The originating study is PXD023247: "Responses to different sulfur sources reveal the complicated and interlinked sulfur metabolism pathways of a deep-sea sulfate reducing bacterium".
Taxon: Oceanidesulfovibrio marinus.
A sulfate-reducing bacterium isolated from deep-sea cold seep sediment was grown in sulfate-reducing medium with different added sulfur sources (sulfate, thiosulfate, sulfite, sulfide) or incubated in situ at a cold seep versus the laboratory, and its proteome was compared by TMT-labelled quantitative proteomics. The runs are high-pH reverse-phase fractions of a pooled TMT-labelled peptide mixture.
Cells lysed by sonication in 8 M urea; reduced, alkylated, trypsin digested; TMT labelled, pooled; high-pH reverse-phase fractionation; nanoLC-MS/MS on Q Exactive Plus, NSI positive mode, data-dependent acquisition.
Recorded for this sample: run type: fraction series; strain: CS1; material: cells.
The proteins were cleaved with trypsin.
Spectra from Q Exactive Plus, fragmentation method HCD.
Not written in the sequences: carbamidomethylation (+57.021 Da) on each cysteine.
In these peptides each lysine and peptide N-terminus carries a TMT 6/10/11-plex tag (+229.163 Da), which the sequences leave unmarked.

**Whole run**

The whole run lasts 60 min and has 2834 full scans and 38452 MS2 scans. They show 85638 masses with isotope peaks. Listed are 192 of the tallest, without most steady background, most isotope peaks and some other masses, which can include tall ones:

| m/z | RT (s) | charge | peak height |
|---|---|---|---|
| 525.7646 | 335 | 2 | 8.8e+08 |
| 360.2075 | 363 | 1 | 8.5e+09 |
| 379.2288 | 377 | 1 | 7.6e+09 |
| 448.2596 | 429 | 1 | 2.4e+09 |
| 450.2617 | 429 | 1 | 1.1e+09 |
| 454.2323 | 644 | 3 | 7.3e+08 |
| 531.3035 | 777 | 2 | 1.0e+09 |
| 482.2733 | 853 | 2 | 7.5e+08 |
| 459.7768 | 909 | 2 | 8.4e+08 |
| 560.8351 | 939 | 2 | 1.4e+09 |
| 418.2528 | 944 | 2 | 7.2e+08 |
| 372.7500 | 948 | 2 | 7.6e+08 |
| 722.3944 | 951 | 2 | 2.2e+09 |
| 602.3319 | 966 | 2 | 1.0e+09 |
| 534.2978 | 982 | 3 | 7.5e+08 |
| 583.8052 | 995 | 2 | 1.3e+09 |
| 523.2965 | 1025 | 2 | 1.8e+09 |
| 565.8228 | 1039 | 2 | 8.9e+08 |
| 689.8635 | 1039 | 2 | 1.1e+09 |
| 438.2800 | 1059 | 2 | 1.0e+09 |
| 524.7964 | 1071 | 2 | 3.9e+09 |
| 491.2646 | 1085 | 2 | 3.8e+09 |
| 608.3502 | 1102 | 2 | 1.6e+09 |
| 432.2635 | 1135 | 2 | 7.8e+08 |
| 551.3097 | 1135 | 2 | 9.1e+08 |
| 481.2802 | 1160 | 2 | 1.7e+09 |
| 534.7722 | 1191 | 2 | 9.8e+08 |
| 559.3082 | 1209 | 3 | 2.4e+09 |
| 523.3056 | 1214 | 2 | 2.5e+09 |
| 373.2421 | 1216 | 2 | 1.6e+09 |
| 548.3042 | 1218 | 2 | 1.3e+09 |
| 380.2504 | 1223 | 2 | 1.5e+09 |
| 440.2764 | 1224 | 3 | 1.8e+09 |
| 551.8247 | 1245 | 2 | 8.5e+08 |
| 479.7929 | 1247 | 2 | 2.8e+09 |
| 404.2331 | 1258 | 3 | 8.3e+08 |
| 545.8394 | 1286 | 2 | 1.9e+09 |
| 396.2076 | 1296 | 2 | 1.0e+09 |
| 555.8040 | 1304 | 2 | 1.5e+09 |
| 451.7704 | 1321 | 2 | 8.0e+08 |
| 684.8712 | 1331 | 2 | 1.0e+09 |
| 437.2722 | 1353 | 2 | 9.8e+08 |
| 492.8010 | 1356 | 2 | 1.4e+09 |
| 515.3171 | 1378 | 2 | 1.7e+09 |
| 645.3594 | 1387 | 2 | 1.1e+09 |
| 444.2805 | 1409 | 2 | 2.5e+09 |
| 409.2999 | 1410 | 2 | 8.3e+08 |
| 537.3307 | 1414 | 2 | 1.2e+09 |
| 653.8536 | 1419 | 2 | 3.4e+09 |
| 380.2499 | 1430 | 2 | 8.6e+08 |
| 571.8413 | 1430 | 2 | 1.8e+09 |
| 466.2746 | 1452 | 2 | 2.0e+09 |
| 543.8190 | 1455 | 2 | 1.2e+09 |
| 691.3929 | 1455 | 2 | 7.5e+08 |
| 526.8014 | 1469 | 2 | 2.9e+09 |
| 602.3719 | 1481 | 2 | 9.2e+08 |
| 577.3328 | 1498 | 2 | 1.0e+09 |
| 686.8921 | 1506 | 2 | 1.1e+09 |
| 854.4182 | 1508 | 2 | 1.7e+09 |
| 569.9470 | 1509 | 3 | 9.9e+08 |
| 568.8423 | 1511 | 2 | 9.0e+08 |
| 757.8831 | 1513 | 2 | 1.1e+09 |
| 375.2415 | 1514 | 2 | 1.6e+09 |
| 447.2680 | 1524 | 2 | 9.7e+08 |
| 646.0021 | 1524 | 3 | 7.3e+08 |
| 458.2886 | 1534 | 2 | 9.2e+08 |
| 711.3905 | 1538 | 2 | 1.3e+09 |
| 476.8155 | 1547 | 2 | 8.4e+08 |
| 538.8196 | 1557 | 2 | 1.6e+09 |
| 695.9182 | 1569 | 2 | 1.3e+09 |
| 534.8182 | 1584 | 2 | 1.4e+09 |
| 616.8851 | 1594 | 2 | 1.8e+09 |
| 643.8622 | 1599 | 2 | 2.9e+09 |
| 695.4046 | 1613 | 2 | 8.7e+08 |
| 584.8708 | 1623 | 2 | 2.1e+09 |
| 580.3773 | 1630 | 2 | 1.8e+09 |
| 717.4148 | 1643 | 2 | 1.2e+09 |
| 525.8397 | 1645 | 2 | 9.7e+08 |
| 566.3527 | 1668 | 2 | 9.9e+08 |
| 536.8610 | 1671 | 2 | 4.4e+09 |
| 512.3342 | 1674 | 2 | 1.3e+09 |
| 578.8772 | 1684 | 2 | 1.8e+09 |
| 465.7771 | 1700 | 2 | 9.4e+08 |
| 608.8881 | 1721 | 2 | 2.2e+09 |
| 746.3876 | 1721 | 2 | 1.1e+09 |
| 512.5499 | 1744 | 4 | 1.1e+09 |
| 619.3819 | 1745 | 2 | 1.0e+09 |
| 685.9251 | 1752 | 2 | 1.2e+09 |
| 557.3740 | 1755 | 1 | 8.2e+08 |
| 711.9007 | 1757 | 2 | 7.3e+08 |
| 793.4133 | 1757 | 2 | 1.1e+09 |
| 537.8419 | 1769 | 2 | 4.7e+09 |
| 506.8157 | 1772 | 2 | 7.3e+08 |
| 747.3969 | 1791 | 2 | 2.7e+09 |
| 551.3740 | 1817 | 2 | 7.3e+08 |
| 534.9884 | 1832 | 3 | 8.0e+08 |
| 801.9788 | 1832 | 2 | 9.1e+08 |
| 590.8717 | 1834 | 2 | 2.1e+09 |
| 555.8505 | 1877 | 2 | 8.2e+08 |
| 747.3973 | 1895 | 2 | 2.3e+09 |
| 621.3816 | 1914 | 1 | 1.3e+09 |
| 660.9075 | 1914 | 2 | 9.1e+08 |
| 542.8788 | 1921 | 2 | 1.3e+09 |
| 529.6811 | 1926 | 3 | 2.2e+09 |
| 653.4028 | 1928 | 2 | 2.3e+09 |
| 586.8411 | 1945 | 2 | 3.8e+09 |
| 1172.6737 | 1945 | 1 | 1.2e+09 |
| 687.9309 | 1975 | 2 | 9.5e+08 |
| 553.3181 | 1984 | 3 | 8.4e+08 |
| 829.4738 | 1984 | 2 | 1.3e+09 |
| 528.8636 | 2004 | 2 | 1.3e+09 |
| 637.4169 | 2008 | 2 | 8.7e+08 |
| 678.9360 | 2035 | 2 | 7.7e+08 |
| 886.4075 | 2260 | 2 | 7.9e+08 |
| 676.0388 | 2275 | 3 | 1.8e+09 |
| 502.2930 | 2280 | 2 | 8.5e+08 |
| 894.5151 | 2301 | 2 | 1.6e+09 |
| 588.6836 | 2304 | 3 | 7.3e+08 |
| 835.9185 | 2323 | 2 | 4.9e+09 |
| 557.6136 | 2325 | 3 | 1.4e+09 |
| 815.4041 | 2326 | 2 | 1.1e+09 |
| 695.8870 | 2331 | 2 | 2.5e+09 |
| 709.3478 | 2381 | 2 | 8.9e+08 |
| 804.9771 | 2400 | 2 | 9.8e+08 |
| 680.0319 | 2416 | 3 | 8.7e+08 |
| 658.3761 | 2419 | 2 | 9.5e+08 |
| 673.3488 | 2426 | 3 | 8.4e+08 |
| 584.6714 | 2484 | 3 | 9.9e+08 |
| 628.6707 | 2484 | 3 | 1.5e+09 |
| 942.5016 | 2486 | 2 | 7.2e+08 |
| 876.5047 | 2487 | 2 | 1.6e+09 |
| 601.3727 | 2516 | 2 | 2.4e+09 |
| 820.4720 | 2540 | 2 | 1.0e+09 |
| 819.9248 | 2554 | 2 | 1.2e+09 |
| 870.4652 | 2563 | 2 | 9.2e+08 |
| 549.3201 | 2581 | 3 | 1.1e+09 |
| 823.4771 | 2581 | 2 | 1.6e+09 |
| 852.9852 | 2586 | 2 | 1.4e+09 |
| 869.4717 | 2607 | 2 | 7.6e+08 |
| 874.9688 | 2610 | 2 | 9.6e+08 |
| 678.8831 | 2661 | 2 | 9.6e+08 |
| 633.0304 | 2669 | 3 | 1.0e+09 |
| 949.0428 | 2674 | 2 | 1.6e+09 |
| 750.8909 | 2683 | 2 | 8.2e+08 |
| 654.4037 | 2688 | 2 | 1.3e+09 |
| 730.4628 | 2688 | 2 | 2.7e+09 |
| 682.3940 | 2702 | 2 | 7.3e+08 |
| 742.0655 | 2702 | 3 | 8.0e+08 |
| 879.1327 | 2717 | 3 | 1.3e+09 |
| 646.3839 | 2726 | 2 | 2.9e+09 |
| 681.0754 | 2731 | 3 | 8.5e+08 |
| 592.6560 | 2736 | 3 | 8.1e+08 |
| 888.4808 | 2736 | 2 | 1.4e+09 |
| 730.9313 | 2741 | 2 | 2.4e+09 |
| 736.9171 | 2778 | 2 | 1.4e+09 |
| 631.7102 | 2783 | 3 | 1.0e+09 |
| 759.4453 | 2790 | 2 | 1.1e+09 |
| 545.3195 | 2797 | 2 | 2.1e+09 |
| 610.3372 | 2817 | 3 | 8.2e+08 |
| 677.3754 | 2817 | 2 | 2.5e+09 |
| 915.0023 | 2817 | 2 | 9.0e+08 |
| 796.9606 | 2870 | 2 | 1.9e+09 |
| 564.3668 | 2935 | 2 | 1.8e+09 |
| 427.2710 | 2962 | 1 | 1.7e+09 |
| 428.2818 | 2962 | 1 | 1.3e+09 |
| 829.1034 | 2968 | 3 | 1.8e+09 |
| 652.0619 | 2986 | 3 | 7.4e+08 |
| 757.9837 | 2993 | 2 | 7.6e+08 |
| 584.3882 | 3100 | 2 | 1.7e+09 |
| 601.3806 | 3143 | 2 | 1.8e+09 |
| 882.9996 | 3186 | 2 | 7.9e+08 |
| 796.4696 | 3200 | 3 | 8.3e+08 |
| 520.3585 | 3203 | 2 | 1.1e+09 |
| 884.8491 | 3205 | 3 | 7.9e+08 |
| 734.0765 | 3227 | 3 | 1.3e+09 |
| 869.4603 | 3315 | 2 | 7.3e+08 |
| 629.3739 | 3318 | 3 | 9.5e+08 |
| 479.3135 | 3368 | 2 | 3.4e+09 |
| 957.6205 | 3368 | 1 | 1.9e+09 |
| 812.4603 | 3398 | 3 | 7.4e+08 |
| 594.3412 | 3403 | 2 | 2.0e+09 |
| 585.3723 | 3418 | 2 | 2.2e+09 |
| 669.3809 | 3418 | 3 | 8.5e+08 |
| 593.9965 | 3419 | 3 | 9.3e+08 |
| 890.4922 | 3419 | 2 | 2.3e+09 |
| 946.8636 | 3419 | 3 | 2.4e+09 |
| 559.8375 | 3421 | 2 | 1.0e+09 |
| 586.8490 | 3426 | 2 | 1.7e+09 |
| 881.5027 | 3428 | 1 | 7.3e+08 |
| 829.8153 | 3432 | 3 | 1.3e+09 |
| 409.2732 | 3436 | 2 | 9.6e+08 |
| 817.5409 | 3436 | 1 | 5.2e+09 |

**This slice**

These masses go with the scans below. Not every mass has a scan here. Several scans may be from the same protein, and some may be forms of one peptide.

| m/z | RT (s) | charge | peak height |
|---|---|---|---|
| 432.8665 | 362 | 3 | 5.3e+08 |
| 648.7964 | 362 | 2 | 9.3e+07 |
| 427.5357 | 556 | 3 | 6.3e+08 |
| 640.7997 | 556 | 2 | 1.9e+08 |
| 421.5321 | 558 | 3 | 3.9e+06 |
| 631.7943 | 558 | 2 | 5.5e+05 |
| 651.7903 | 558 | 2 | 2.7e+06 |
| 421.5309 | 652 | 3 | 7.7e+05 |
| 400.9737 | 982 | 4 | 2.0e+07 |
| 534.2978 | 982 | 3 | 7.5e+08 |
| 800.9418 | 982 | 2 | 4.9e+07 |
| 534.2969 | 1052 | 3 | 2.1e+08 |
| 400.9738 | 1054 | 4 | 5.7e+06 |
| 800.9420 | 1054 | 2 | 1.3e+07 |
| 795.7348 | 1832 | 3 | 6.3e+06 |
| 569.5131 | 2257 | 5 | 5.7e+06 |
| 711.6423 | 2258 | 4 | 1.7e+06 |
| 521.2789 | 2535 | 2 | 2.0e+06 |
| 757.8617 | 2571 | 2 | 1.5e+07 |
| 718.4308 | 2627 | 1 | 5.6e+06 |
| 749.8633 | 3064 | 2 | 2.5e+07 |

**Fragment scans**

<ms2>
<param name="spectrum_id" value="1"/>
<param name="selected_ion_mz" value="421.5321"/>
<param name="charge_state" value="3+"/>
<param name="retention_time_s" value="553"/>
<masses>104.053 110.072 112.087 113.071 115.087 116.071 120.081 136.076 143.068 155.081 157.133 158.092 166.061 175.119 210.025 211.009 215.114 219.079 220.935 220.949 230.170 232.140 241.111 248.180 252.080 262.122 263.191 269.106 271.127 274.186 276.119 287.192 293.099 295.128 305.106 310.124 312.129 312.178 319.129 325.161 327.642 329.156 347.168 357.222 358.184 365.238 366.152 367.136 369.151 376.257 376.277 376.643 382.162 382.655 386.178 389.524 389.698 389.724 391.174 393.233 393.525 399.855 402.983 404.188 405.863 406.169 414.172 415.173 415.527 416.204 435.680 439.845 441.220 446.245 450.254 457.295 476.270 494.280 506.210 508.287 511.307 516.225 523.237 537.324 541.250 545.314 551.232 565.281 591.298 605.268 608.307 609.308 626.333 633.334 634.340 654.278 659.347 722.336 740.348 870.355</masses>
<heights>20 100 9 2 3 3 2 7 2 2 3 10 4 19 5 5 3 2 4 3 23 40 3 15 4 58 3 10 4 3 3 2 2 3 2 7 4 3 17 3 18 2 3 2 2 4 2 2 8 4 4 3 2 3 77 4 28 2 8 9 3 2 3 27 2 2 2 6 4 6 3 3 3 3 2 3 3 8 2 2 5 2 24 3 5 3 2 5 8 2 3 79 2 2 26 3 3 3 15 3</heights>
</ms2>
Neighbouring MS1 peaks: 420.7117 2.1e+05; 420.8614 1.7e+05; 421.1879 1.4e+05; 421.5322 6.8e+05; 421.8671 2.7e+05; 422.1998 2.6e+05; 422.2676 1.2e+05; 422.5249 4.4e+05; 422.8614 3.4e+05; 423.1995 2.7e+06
Ion assignments: none made
Possible sequences: not identified

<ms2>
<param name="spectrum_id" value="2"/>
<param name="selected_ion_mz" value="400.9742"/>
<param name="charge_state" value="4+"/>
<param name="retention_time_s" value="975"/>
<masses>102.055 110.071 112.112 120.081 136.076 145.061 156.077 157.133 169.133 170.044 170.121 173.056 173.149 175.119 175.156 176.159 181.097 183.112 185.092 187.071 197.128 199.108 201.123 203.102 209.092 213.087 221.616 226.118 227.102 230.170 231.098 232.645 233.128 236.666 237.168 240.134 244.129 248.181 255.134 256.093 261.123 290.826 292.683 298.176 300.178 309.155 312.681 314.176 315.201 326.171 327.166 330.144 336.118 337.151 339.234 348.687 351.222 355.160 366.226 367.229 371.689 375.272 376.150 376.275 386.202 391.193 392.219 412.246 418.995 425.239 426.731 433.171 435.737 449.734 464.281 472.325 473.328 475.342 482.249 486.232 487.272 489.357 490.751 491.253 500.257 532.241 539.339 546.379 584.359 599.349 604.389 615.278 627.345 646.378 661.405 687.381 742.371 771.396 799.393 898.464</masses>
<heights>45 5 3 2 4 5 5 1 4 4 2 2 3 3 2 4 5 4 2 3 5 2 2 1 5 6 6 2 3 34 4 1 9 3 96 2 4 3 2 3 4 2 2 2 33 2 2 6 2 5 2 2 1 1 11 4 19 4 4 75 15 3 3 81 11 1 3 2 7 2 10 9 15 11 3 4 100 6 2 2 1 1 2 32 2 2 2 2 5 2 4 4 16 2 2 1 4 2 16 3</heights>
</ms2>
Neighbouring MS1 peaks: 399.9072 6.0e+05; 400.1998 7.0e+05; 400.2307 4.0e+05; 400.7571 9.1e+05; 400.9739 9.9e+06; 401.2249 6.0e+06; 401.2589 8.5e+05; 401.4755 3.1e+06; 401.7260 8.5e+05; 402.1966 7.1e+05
Ion assignments: 376.275 -> y1 +K, 473.328 -> y2 +P, 237.168 -> y2²⁺, 367.229 -> b1 +H, 464.281 -> b2 +P, 232.645 -> b2²⁺, 627.345 -> b3 +Y, 314.176 -> b3²⁺, 742.371 -> b4 +N(+0.98), 371.689 -> b4²⁺, 799.393 -> b5 +G, 898.464 -> b6 +V, 449.734 -> b6²⁺, 500.257 -> b7²⁺ +T, 584.359 -> y3-H2O, 292.683 -> y3-H2O²⁺, 391.193 -> b5-H2O²⁺, 491.253 -> b7-H2O²⁺, 339.234 -> a1, 599.349 -> a3, 771.396 -> a5, 145.061 -> int. N(+0.98)G-CO, 173.056 -> int. N(+0.98)G, 183.112 -> int. VT-H2O, 199.108 -> int. EP-CO, 201.123 -> int. VT, 203.102 -> int. TE-CO, 209.092 -> int. EP-H2O, 213.087 -> int. TE-H2O, 227.102 -> int. EP, 231.098 -> int. TE, 233.128 -> int. PY-CO, 261.123 -> int. PY, 336.118 -> int. YN(+0.98)G, 376.150 -> int. PYN(+0.98), 433.171 -> int. PYN(+0.98)G, 532.241 -> int. PYN(+0.98)GV, 102.055 -> imm. E, 110.071 -> imm. H, 136.076 -> imm. Y, 230.170 -> whole tag
Possible sequences:
1) HPYN(+0.98)GVTEPK, 0.99

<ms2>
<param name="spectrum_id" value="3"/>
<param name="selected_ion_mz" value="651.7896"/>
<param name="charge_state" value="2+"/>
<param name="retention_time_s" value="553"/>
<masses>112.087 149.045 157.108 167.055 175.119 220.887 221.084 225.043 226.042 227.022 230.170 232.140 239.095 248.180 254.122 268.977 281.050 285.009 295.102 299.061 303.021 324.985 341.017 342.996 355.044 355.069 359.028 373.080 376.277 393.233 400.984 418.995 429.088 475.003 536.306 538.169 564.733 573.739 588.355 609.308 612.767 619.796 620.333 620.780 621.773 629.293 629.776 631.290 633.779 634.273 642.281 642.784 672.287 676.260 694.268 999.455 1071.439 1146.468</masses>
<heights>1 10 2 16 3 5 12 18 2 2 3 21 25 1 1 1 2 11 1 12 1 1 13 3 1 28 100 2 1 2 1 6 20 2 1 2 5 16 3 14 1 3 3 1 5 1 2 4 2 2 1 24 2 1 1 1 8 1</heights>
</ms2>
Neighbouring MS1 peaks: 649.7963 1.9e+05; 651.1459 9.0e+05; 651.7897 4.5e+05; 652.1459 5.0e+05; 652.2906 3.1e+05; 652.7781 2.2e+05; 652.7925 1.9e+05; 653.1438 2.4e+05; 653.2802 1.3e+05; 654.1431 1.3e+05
Ion assignments: 175.119 -> y1 +R, 232.140 -> y2 +G, 694.268 -> y6, 393.233 -> b1 +Y, 609.308 -> b3 +TD, 1071.439 -> b7, 564.733 -> b8²⁺ +G, 157.108 -> y1-H2O, 676.260 -> y6-H2O, 642.784 -> prec-H2O²⁺, 112.087 -> imm. R-NH3, 230.170 -> whole tag
Possible sequences:
1) YTDMHGDGR + a sodium ion in place of a proton (+21.982 Da) (site open), 0.90

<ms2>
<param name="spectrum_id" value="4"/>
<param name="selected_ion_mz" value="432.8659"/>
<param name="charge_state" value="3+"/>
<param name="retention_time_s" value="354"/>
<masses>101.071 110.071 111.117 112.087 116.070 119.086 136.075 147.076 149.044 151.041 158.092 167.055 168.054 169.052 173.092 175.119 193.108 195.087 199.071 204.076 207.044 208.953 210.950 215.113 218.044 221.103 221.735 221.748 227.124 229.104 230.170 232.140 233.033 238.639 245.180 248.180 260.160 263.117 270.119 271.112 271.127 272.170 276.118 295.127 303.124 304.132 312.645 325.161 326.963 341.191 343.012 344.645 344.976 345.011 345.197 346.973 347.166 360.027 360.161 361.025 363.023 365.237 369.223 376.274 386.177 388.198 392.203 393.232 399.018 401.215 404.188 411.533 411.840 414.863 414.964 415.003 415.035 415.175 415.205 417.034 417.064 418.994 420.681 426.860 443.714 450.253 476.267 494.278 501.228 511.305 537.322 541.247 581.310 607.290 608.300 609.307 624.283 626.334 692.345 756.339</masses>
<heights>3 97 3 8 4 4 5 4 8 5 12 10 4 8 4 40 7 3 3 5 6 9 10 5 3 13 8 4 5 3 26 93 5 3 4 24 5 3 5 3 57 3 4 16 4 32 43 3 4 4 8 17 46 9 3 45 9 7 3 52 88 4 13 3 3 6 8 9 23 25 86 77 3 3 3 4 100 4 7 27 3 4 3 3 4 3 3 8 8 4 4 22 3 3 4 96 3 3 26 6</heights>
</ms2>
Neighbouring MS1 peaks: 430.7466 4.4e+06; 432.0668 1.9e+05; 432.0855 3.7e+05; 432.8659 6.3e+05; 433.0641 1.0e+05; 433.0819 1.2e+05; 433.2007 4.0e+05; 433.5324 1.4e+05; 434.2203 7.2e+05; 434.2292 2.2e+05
Against scan 3, this peptide measures about 5.99 Da lighter. Recurring here: that scan's b1, b3, y1 and y2.
Ion assignments: 175.119 -> y1 +R, 232.140 -> y2 +G, 347.166 -> y3 +D, 404.188 -> y4 +G, 541.247 -> y5 +H, 271.127 -> y5²⁺, 344.645 -> y6²⁺ +M(+15.99), 393.232 -> b1 +Y, 494.278 -> b2 +T, 609.307 -> b3 +D, 756.339 -> b4 +M(+15.99), 158.092 -> y1-NH3, 215.113 -> y2-NH3, 386.177 -> y4-H2O, 624.283 -> y6-CH4SO, 312.645 -> y6-CH4SO²⁺, 476.267 -> b2-H2O, 692.345 -> b4-CH4SO, 365.237 -> a1, 581.310 -> a3, 411.533 -> prec-CH4SO³⁺, 426.860 -> prec-H2O³⁺, 110.071 -> imm. H, 112.087 -> imm. R-NH3, 136.075 -> imm. Y, 230.170 -> whole tag
Possible sequences:
1) YTDM(+15.99)HGDGR, 0.99

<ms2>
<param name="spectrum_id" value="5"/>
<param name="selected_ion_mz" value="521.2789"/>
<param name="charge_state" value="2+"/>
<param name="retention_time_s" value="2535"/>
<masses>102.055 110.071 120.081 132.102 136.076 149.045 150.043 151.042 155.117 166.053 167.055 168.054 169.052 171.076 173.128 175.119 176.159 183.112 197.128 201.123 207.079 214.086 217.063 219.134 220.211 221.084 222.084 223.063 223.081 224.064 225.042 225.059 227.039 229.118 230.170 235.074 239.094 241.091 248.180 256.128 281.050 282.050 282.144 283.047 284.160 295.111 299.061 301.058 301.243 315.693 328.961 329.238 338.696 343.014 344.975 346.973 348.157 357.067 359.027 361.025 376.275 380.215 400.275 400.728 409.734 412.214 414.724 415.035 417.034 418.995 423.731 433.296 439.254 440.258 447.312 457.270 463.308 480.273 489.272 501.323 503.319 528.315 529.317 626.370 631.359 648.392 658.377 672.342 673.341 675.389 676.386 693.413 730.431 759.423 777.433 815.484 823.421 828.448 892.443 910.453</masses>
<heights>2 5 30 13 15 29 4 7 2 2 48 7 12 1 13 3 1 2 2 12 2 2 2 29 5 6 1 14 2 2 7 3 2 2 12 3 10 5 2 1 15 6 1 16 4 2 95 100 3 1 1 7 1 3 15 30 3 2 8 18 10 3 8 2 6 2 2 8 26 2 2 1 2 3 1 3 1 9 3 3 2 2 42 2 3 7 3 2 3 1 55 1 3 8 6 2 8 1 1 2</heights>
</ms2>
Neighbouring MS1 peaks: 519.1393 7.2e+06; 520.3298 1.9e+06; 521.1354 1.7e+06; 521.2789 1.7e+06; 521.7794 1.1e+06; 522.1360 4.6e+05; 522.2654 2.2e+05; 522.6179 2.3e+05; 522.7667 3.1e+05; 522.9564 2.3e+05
Ion assignments: 132.102 -> y1 +L, 219.134 -> y2 +S, 329.238 -> b1 +V, 400.275 -> b2 +A, 529.317 -> b3 +E, 676.386 -> b4 +F, 823.421 -> b5 +M(+15.99), 910.453 -> b6 +S, 201.123 -> y2-H2O, 348.157 -> y3-H2O, 658.377 -> b4-H2O, 759.423 -> b5-CH4SO, 892.443 -> b6-H2O, 301.243 -> a1, 501.323 -> a3, 648.392 -> a4, 102.055 -> imm. E, 120.081 -> imm. F, 230.170 -> whole tag
Possible sequences:
1) VAEFM(+15.99)SL, 0.99

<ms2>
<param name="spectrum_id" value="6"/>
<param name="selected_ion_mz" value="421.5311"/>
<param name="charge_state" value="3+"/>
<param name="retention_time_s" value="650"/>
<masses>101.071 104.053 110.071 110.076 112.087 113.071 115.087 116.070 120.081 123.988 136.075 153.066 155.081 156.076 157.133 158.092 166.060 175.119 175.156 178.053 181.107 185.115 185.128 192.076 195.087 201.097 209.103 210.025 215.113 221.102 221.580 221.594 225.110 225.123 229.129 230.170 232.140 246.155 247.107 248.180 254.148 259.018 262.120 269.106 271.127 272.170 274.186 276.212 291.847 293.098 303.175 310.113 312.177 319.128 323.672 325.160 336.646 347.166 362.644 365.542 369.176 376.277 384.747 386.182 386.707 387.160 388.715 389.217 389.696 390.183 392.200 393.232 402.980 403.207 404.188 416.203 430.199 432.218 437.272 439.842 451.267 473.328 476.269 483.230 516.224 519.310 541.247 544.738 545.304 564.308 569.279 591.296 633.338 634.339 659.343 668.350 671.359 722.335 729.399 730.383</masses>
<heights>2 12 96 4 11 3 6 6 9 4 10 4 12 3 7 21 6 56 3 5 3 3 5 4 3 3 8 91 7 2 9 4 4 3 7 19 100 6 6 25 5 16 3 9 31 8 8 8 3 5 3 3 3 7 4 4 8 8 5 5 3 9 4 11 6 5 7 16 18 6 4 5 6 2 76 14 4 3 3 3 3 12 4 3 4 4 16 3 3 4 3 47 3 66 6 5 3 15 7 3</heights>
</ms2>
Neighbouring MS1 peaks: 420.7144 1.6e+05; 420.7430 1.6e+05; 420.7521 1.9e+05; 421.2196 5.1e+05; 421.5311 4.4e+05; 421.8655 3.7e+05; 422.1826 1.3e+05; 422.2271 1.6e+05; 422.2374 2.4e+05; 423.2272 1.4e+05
Against scan 4, this peptide measures about 34.00 Da lighter. Recurring here: that scan's b1, y1, y2, y3, y4, y5 and y5²⁺. Moved by the same mass: scan 4's b4 to 722.335.
Ion assignments: 175.119 -> y1 +R, 232.140 -> y2 +G, 347.166 -> y3 +D, 404.188 -> y4 +G, 541.247 -> y5 +H, 271.127 -> y5²⁺, 336.646 -> y6²⁺ +M, 393.232 -> b1 +Y, 476.269 -> b2 +T(-18.01), 591.296 -> b3 +D, 722.335 -> b4 +M, 430.199 -> b5²⁺ +H, 516.224 -> b7²⁺ +GD, 544.738 -> b8²⁺ +G, 158.092 -> y1-NH3, 215.113 -> y2-NH3, 386.182 -> y4-H2O, 387.160 -> y4-NH3, 262.120 -> y5-H2O²⁺, 195.087 -> int. HG, 269.106 -> int. MH, 310.113 -> int. HGD, 104.053 -> imm. M, 110.071 -> imm. H, 112.087 -> imm. R-NH3, 136.075 -> imm. Y, 230.170 -> whole tag
Possible sequences:
1) YT(-18.01)DMHGDGR, 0.65
2) YTD(-18.01)MHGDGR, 0.20
The site of the modification is ambiguous.

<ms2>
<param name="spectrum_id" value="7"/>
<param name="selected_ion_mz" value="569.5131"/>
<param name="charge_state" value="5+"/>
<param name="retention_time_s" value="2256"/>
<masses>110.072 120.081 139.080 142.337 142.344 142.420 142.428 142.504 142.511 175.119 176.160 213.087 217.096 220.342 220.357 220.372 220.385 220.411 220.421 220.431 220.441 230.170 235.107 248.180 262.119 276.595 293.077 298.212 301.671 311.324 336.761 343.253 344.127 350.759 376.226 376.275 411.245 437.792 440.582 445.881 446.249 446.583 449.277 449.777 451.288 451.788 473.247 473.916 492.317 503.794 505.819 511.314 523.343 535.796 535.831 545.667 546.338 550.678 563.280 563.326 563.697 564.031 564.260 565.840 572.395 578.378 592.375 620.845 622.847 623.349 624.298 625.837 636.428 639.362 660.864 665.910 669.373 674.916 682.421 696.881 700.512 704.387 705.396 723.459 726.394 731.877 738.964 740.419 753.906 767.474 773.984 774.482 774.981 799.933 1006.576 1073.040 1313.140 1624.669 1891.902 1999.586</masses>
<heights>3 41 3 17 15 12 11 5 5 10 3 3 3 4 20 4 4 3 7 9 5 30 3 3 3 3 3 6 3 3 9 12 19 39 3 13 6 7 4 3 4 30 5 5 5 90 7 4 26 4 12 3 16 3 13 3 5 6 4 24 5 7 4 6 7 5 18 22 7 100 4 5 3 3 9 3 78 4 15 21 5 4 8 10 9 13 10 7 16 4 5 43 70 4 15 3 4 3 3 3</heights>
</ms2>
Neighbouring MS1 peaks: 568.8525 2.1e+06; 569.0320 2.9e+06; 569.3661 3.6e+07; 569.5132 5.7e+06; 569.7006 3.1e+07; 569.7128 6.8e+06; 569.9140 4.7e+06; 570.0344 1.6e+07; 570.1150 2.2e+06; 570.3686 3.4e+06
Ion assignments: 175.119 -> y1 +R, 411.245 -> y3 +HV, 449.277 -> y5²⁺ +KE, 505.819 -> y6²⁺ +I, 563.326 -> y7²⁺ +D, 620.845 -> y8²⁺ +D, 669.373 -> y9²⁺ +P, 446.583 -> y9³⁺, 726.394 -> y10²⁺ +N, 799.933 -> y11²⁺ +F, 451.788 -> b4²⁺, 565.840 -> b6²⁺ +PM, 623.349 -> b7²⁺ +D, 696.881 -> b8²⁺ +F, 753.906 -> b9²⁺ +N, 660.864 -> y9-NH3²⁺, 213.087 -> int. PD, 262.119 -> int. FN, 344.127 -> int. PMD, 110.072 -> imm. H, 120.081 -> imm. F, 230.170 -> whole tag, 449.777 -> y5²⁺ isotope
Possible sequences:
1) DLSKPMDFNPDDIKEHVR, 0.99

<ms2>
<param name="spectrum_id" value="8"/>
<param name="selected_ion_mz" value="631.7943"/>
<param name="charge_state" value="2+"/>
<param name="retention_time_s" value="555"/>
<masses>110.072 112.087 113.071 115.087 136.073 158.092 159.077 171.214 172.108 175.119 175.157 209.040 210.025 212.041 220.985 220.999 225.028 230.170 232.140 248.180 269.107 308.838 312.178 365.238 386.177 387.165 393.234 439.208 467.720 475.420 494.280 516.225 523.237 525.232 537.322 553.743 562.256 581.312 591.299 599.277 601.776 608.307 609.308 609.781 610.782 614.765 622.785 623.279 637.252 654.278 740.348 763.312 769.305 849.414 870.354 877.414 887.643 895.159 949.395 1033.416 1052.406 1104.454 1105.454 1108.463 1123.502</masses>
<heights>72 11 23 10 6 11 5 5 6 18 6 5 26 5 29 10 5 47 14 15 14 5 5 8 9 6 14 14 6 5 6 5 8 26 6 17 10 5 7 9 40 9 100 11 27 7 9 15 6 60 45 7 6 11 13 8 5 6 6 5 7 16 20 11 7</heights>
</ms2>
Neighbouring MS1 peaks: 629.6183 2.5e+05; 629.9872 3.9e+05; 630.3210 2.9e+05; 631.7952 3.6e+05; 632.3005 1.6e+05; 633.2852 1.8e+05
Compared with scan 4, this peptide measures about 34.00 Da lighter. Shared peaks include that scan's b1, b2, b3, y1 and y2.
Ion assignments: 175.119 -> y1 +R, 232.140 -> y2 +G, 386.177 -> y4 +GD(-18.01), 523.237 -> y5 +H, 654.278 -> y6 +M, 769.305 -> y7 +D, 870.354 -> y8 +T, 393.234 -> b1 +Y, 494.280 -> b2 +T, 609.308 -> b3 +D, 740.348 -> b4 +M, 877.414 -> b5 +H, 439.208 -> b5²⁺, 467.720 -> b6²⁺ +G, 516.225 -> b7²⁺ +D(-18.01), 158.092 -> y1-NH3, 637.252 -> y6-NH3, 591.299 -> b3-H2O, 365.238 -> a1, 581.312 -> a3, 849.414 -> a5, 622.785 -> prec-H2O²⁺, 623.279 -> prec-NH3²⁺, 269.107 -> int. MH, 110.072 -> imm. H, 112.087 -> imm. R-NH3, 136.073 -> imm. Y, 230.170 -> whole tag
Possible sequences:
1) YTDMHGD(-18.01)GR, 0.90

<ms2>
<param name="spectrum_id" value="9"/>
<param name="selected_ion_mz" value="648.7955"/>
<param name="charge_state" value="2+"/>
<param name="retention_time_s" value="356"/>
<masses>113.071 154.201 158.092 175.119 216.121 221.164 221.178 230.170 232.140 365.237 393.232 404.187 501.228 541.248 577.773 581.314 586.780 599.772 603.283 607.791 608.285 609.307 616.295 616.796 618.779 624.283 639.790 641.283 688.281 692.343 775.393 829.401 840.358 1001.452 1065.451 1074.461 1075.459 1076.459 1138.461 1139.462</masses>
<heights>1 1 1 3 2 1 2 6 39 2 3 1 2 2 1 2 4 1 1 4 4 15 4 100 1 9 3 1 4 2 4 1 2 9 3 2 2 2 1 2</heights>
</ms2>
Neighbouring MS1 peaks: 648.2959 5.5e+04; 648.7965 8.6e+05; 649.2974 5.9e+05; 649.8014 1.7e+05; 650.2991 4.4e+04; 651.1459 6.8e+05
Same neutral mass as scan 4, at another charge and at about the same time. Recurring here: that scan's b1, b3, y1, y2, y4 and y5.
Ion assignments: 175.119 -> y1 +R, 232.140 -> y2 +G, 404.187 -> y4 +GD, 541.248 -> y5 +H, 688.281 -> y6 +M(+15.99), 393.232 -> b1 +Y, 609.307 -> b3 +TD, 1065.451 -> b7, 158.092 -> y1-NH3, 624.283 -> y6-CH4SO, 840.358 -> y8-CH4SO, 692.343 -> b4-CH4SO, 829.401 -> b5-CH4SO, 1001.452 -> b7-CH4SO, 365.237 -> a1, 581.314 -> a3, 616.796 -> prec-CH4SO²⁺, 639.790 -> prec-H2O²⁺, 230.170 -> whole tag
Possible sequences:
1) YTDM(+15.99)HGDGR, 0.99

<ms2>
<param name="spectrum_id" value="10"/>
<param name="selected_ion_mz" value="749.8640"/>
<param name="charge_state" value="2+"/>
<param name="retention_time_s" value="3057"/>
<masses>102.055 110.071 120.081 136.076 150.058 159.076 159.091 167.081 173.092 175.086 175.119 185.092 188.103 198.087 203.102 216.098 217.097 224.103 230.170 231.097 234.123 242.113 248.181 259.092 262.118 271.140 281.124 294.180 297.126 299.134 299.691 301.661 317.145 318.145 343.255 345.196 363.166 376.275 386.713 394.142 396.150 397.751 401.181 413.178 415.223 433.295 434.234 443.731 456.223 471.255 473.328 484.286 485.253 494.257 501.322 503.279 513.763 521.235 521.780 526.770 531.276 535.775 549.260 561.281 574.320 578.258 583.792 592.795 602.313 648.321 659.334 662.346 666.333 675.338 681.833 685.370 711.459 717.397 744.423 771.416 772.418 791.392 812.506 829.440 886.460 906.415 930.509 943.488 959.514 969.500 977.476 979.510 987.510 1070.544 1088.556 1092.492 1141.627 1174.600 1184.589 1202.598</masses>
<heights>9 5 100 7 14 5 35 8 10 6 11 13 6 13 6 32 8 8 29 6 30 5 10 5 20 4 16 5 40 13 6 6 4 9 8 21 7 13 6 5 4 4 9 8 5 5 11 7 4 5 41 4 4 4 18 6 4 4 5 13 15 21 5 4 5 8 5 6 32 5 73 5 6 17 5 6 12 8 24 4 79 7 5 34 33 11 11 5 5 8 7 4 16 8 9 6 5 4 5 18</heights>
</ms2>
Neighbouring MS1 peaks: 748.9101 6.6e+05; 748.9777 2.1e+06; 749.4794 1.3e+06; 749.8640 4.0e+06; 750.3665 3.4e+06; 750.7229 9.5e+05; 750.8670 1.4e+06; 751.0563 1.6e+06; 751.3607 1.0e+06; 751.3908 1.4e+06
Ion assignments: 150.058 -> y1 +M, 297.126 -> y2 +F, 345.196 -> b1 +D, 531.276 -> b2 +W, 602.313 -> b3 +A, 659.334 -> b4 +G, 772.418 -> b5 +I, 829.440 -> b6 +G, 886.460 -> b7 +G, 987.510 -> b8 +T, 1088.556 -> b9 +T, 1202.598 -> b10 +N, 394.142 -> y3-NH3, 969.500 -> b8-H2O, 1070.544 -> b9-H2O, 1184.589 -> b10-H2O, 503.279 -> a2, 574.320 -> a3, 744.423 -> a5, 959.514 -> a8, 1174.600 -> a10, 159.076 -> int. GT, 185.092 -> int. TT-H2O, 188.103 -> int. TN-CO, 198.087 -> int. TN-H2O, 203.102 -> int. TT, 216.098 -> int. TN, 234.123 -> int. NF-CO, 262.118 -> int. NF, 299.134 -> int. TTN-H2O, 317.145 -> int. TTN, 363.166 -> int. TNF, 120.081 -> imm. F, 159.091 -> imm. W, 230.170 -> whole tag
Possible sequences:
1) DWAGIGGTTNFM, 0.99

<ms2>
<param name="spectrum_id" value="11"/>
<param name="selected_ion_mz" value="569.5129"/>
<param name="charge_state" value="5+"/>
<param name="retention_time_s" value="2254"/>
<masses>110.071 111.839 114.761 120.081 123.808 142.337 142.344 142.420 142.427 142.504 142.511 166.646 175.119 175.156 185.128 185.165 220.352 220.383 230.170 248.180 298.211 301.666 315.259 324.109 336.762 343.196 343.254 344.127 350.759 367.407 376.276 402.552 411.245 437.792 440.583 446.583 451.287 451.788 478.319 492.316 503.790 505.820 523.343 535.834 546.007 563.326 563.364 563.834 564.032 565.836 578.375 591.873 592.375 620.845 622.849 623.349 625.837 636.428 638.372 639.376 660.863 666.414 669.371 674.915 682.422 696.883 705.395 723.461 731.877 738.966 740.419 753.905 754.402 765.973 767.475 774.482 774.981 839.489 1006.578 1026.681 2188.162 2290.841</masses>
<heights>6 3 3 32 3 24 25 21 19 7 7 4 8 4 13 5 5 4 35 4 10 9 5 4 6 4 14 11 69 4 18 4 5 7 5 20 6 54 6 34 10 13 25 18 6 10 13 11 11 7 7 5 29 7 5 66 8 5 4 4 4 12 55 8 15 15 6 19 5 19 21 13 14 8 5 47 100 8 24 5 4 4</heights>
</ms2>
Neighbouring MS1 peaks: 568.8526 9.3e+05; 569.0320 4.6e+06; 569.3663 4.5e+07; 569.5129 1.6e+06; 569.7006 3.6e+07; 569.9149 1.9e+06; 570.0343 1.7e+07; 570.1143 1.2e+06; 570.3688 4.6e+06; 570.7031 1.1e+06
The same precursor as scan 7 and at about the same time. The peaks in common include scan 7's b9²⁺, y1, y3, y6²⁺, y7²⁺, y8²⁺, y9²⁺ and y9³⁺.
Ion assignments: 175.119 -> y1 +R, 411.245 -> y3 +HV, 505.820 -> y6²⁺ +IKE, 563.326 -> y7²⁺ +D, 620.845 -> y8²⁺ +D, 669.371 -> y9²⁺ +P, 446.583 -> y9³⁺, 451.788 -> b4²⁺, 565.836 -> b6²⁺ +PM, 623.349 -> b7²⁺ +D, 696.883 -> b8²⁺ +F, 753.905 -> b9²⁺ +N, 660.863 -> y9-NH3²⁺, 344.127 -> int. PMD, 110.071 -> imm. H, 120.081 -> imm. F, 230.170 -> whole tag, 754.402 -> b9²⁺ isotope
Possible sequences:
1) DLSKPMDFNPDDIKEHVR, 0.98

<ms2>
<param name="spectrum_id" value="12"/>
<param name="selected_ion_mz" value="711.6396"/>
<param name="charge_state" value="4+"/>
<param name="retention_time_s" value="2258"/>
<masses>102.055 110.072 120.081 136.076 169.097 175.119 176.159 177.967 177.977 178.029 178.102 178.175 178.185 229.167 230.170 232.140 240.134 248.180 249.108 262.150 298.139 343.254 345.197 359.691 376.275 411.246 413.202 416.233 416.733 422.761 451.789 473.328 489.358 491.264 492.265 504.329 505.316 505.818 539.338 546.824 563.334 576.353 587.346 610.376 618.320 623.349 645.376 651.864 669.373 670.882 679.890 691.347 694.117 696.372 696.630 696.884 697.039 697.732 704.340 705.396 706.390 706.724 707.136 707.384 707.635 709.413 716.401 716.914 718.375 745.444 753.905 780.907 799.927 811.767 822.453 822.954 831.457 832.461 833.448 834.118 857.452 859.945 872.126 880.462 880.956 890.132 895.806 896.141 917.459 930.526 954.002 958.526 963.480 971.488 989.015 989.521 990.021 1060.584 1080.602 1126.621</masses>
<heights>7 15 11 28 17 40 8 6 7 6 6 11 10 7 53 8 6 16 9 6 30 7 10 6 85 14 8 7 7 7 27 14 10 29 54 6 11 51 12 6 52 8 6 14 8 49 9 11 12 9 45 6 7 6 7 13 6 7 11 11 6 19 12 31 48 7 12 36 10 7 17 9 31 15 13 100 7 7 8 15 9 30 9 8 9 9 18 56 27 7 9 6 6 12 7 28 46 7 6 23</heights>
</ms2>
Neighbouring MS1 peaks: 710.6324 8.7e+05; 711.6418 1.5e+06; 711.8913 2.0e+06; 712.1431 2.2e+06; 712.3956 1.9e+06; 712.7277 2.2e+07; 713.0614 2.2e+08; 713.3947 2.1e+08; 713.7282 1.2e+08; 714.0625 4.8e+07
Same neutral mass as scan 7, at another charge and at about the same time. Shared peaks include that scan's b8²⁺, b9²⁺, y1, y3, y6²⁺, y7²⁺, y9²⁺ and y11²⁺.
Ion assignments: 175.119 -> y1 +R, 411.246 -> y3 +HV, 505.818 -> y6²⁺ +IKE, 563.334 -> y7²⁺ +D, 669.373 -> y9²⁺ +PD, 799.927 -> y11²⁺ +FN, 971.488 -> y14²⁺ +PMD, 345.197 -> b1 +D, 451.789 -> b4²⁺ +LSK, 623.349 -> b7²⁺ +PMD, 696.884 -> b8²⁺ +F, 753.905 -> b9²⁺ +N, 859.945 -> b11²⁺ +PD, 917.459 -> b12²⁺ +D, 811.767 -> b15³⁺ +IKE, 707.136 -> prec-H2O⁴⁺, 707.384 -> prec-NH3⁴⁺, 102.055 -> imm. E, 110.072 -> imm. H, 120.081 -> imm. F, 230.170 -> whole tag, 707.635 -> prec-NH3⁴⁺ isotope
Possible sequences:
1) DLSKPMDFNPDDIKEHVR, 0.99

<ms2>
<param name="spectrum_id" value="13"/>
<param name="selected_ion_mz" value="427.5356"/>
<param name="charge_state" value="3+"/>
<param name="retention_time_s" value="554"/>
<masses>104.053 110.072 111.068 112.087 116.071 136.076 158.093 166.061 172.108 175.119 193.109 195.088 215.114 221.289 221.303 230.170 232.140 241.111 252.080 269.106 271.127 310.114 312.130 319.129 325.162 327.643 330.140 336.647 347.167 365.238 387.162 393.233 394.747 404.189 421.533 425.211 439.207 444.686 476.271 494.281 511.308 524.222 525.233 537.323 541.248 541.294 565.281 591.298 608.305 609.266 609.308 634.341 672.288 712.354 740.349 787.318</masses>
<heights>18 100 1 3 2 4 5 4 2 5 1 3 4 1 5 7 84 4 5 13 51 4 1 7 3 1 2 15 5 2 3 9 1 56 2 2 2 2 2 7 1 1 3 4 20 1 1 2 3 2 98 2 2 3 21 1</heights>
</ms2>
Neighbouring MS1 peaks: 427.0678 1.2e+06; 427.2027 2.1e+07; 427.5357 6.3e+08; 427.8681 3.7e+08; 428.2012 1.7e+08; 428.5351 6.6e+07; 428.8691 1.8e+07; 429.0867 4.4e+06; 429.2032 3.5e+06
Against scan 4, the neutral mass is about 15.99 Da lighter. Shared peaks include that scan's b2, b3, y1, y2, y3, y4, y5 and y5²⁺. Shifted by that mass, divided by the ion's charge: that scan's b4 to 740.349, y6²⁺ to 336.647.
Ion assignments: 175.119 -> y1 +R, 232.140 -> y2 +G, 347.167 -> y3 +D, 404.189 -> y4 +G, 541.248 -> y5 +H, 271.127 -> y5²⁺, 672.288 -> y6 +M, 336.647 -> y6²⁺, 787.318 -> y7 +D, 444.686 -> y8²⁺ +T, 393.233 -> b1 +Y, 494.281 -> b2 +T, 609.308 -> b3 +D, 740.349 -> b4 +M, 439.207 -> b5²⁺ +H, 525.233 -> b7²⁺ +GD, 158.093 -> y1-NH3, 215.114 -> y2-NH3, 330.140 -> y3-NH3, 387.162 -> y4-NH3, 524.222 -> y5-NH3, 327.643 -> y6-H2O²⁺, 476.271 -> b2-H2O, 591.298 -> b3-H2O, 365.238 -> a1, 712.354 -> a4, 421.533 -> prec-H2O³⁺, 195.088 -> int. HG, 241.111 -> int. MH-CO, 269.106 -> int. MH, 310.114 -> int. HGD, 104.053 -> imm. M, 110.072 -> imm. H, 112.087 -> imm. R-NH3, 136.076 -> imm. Y, 230.170 -> whole tag
Possible sequences:
1) YTDMHGDGR, 0.99

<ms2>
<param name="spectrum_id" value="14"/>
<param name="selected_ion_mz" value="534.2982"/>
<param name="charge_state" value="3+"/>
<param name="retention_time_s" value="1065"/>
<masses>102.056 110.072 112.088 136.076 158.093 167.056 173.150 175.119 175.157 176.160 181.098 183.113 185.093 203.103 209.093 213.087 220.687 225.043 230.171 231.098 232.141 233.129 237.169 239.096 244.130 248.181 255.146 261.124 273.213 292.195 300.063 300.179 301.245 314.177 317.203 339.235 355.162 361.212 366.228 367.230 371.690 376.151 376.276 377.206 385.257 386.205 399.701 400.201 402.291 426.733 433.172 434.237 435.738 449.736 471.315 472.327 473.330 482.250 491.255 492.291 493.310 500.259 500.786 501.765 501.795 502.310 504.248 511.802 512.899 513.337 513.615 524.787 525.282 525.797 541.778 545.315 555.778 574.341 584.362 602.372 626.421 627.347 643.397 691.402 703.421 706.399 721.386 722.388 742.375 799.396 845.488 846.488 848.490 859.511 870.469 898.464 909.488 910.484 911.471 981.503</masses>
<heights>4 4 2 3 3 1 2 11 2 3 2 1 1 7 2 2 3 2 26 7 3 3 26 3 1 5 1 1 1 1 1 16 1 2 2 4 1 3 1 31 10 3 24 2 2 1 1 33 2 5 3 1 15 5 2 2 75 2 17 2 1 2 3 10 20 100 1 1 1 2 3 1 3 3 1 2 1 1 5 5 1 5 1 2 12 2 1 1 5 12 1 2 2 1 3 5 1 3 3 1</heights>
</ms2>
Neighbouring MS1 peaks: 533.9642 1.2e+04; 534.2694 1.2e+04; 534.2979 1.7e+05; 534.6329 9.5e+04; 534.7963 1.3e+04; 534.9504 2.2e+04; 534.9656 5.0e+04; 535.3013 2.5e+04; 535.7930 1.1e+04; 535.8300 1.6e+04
Same neutral mass as scan 2, at another charge, but 2 min later. The peaks in common include that scan's b4²⁺, b5, b6, b6²⁺, b7²⁺, y1, y2 and y2²⁺.
Ion assignments: 376.276 -> y1 +K, 473.330 -> y2 +P, 237.169 -> y2²⁺, 602.372 -> y3 +E, 703.421 -> y4 +T, 859.511 -> y6 +GV, 367.230 -> b1 +H, 627.347 -> b3 +PY, 314.177 -> b3²⁺, 742.375 -> b4 +N(+0.98), 371.690 -> b4²⁺, 799.396 -> b5 +G, 400.201 -> b5²⁺, 898.464 -> b6 +V, 449.736 -> b6²⁺, 500.259 -> b7²⁺ +T, 584.362 -> y3-H2O, 981.503 -> b7-H2O, 491.255 -> b7-H2O²⁺, 555.778 -> b8-H2O²⁺, 339.235 -> a1, 870.469 -> a6, 203.103 -> int. TE-CO, 213.087 -> int. TE-H2O, 231.098 -> int. TE, 233.129 -> int. PY-CO, 261.124 -> int. PY, 376.151 -> int. PYN(+0.98), 433.172 -> int. PYN(+0.98)G, 102.056 -> imm. E, 110.072 -> imm. H, 136.076 -> imm. Y, 230.171 -> whole tag
Possible sequences:
1) HPYN(+0.98)GVTEPK, 0.99

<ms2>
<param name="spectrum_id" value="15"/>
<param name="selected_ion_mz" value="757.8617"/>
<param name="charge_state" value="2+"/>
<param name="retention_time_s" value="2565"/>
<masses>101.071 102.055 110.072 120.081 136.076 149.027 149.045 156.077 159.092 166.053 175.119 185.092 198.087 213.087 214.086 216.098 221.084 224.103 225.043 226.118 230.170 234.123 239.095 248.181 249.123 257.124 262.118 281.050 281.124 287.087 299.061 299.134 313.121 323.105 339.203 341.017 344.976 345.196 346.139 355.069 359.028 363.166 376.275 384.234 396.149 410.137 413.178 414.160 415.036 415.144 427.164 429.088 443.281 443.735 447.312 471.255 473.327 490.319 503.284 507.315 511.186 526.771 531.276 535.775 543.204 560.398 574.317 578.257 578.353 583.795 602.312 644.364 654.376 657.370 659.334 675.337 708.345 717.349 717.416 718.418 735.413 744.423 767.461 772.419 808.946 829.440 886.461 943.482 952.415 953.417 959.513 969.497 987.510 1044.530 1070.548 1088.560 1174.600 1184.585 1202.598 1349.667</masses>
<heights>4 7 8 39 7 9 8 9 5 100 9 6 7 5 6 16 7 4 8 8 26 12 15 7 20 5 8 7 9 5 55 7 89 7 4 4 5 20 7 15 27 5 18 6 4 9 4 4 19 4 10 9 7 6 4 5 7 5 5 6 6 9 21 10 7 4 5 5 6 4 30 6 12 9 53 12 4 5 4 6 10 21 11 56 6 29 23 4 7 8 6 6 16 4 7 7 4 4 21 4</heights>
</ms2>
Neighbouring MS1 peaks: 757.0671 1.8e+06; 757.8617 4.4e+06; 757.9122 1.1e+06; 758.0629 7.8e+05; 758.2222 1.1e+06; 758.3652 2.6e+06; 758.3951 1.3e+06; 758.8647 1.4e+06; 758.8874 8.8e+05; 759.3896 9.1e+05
Against scan 10, the neutral mass is about 16.00 Da heavier. The peaks in common include scan 10's b3, b4, b5, b6, b7, b8, b9 and b10. Shifted by that mass: that scan's y1 to 166.053, y2 to 313.121.
Ion assignments: 166.053 -> y1 +M(+15.99), 313.121 -> y2 +F, 427.164 -> y3 +N, 345.196 -> b1 +D, 531.276 -> b2 +W, 602.312 -> b3 +A, 659.334 -> b4 +G, 772.419 -> b5 +I, 829.440 -> b6 +G, 886.461 -> b7 +G, 987.510 -> b8 +T, 1088.560 -> b9 +T, 1202.598 -> b10 +N, 1349.667 -> b11 +F, 102.055 -> y1-CH4SO, 249.123 -> y2-CH4SO, 363.166 -> y3-CH4SO, 410.137 -> y3-NH3, 511.186 -> y4-NH3, 969.497 -> b8-H2O, 1070.548 -> b9-H2O, 1184.585 -> b10-H2O, 503.284 -> a2, 574.317 -> a3, 744.423 -> a5, 959.513 -> a8, 1174.600 -> a10, 198.087 -> int. TN-H2O, 216.098 -> int. TN, 234.123 -> int. NF-CO, 262.118 -> int. NF, 120.081 -> imm. F, 159.092 -> imm. W, 230.170 -> whole tag
Possible sequences:
1) DWAGIGGTTNFM(+15.99), 0.99

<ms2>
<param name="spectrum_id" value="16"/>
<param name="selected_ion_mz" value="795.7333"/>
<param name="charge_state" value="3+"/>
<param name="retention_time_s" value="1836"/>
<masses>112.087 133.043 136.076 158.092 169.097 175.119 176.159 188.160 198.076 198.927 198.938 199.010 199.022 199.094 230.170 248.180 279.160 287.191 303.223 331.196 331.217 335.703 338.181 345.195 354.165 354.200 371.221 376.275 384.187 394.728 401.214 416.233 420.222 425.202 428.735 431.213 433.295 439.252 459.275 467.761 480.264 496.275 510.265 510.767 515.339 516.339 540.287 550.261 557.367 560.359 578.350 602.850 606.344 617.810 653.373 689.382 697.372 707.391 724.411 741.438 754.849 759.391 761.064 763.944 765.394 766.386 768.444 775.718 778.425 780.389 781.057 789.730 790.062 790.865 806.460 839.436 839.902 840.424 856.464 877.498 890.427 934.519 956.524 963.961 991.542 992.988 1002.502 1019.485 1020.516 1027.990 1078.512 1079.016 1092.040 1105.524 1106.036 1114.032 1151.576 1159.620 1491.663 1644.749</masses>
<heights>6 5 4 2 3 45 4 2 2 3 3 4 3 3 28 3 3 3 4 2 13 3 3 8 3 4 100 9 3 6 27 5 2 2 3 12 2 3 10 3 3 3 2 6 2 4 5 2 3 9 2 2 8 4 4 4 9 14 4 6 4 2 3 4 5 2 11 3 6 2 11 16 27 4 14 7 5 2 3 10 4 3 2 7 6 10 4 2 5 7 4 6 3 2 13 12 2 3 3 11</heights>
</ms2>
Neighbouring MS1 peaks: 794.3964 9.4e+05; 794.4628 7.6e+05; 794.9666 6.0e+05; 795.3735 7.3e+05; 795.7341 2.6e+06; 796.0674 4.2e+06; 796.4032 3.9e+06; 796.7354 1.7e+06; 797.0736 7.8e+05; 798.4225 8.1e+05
Ion assignments: 175.119 -> y1 +R, 401.214 -> y3 +PE, 279.160 -> y4²⁺ +R, 335.703 -> y5²⁺ +L, 741.438 -> y6 +A, 371.221 -> y6²⁺, 856.464 -> y7 +D, 428.735 -> y7²⁺, 510.265 -> y8²⁺ +Y, 617.810 -> y10²⁺ +TN, 754.849 -> y13²⁺ +GGC, 839.902 -> y15²⁺ +VA, 890.427 -> y16²⁺ +T, 963.961 -> y17²⁺ +F, 1027.990 -> y18²⁺ +Q, 331.217 -> b1 +T, 459.275 -> b2 +Q, 606.344 -> b3 +F, 707.391 -> b4 +T, 806.460 -> b5 +V, 877.498 -> b6 +A, 934.519 -> b7 +G, 991.542 -> b8 +G, 1151.576 -> b9 +C, 1644.749 -> b13, 992.988 -> b16²⁺ +ALR, 1106.036 -> b18²⁺ +PE, 158.092 -> y1-NH3, 384.187 -> y3-NH3, 540.287 -> y4-NH3, 653.373 -> y5-NH3, 724.411 -> y6-NH3, 839.436 -> y7-NH3, 420.222 -> y7-NH3²⁺, 1002.502 -> y8-NH3, 1491.663 -> y13-NH3, 1019.485 -> y18-NH3²⁺, 689.382 -> b4-H2O, 303.223 -> a1, 578.350 -> a3, 789.730 -> prec-H2O³⁺, 790.062 -> prec-NH3³⁺, 112.087 -> imm. R-NH3, 133.043 -> imm. C(cam), 136.076 -> imm. Y, 230.170 -> whole tag
Possible sequences:
1) TQFTVAGGCTNYDALRPER, 0.99

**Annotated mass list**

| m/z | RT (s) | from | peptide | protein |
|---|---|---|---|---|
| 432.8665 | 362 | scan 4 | YTDM(+15.99)HGDGR | Periplasmic [NiFe] hydrogenase large subunit (A0A6P1ZIP9) |
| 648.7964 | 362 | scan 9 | YTDM(+15.99)HGDGR | Periplasmic [NiFe] hydrogenase large subunit (A0A6P1ZIP9) |
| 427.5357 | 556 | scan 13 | YTDMHGDGR | Periplasmic [NiFe] hydrogenase large subunit (A0A6P1ZIP9) |
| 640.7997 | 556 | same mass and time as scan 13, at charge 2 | YTDMHGDGR | Periplasmic [NiFe] hydrogenase large subunit (A0A6P1ZIP9) |
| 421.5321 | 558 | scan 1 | no label | - |
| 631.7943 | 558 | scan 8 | YTDMHGD(-18.01)GR | Periplasmic [NiFe] hydrogenase large subunit (A0A6P1ZIP9) |
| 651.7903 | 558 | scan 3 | YTDMHGDGR with a sodium ion in place of a proton (+21.982 Da) (unlocalised) | Periplasmic [NiFe] hydrogenase large subunit (A0A6P1ZIP9) |
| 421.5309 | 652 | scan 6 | YT(-18.01)DMHGDGR (site uncertain) | Periplasmic [NiFe] hydrogenase large subunit (A0A6P1ZIP9) |
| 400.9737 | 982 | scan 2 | HPYN(+0.98)GVTEPK | Periplasmic [NiFe] hydrogenase large subunit (A0A6P1ZIP9) |
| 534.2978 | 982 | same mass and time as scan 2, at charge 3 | HPYN(+0.98)GVTEPK | Periplasmic [NiFe] hydrogenase large subunit (A0A6P1ZIP9) |
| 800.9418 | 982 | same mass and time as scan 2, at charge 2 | HPYN(+0.98)GVTEPK | Periplasmic [NiFe] hydrogenase large subunit (A0A6P1ZIP9) |
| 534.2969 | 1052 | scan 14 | HPYN(+0.98)GVTEPK | Periplasmic [NiFe] hydrogenase large subunit (A0A6P1ZIP9) |
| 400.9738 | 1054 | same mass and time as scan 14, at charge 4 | HPYN(+0.98)GVTEPK | Periplasmic [NiFe] hydrogenase large subunit (A0A6P1ZIP9) |
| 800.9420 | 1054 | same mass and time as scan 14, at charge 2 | HPYN(+0.98)GVTEPK | Periplasmic [NiFe] hydrogenase large subunit (A0A6P1ZIP9) |
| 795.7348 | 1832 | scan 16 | TQFTVAGGCTNYDALRPER | Periplasmic [NiFe] hydrogenase large subunit (A0A6P1ZIP9) |
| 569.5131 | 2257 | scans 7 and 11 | DLSKPMDFNPDDIKEHVR | Periplasmic [NiFe] hydrogenase large subunit (A0A6P1ZIP9) |
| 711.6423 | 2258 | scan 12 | DLSKPMDFNPDDIKEHVR | Periplasmic [NiFe] hydrogenase large subunit (A0A6P1ZIP9) |
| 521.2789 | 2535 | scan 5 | VAEFM(+15.99)SL | Periplasmic [NiFe] hydrogenase large subunit (A0A6P1ZIP9) |
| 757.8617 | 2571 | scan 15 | DWAGIGGTTNFM(+15.99) | Periplasmic [NiFe] hydrogenase large subunit (A0A6P1ZIP9) |
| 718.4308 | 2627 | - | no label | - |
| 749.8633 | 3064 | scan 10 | DWAGIGGTTNFM | Periplasmic [NiFe] hydrogenase large subunit (A0A6P1ZIP9) |

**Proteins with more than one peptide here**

- Scans 2, 3, 4, 5, 6, 7, 8, 9, 10, 11, 12, 13, 14, 15 and 16: 6 peptides of Periplasmic [NiFe] hydrogenase large subunit (DQK91_07035, A0A6P1ZIP9). These scans cover residues 223-248, 273-284, 310-327 and 338-356 of its 554 residues.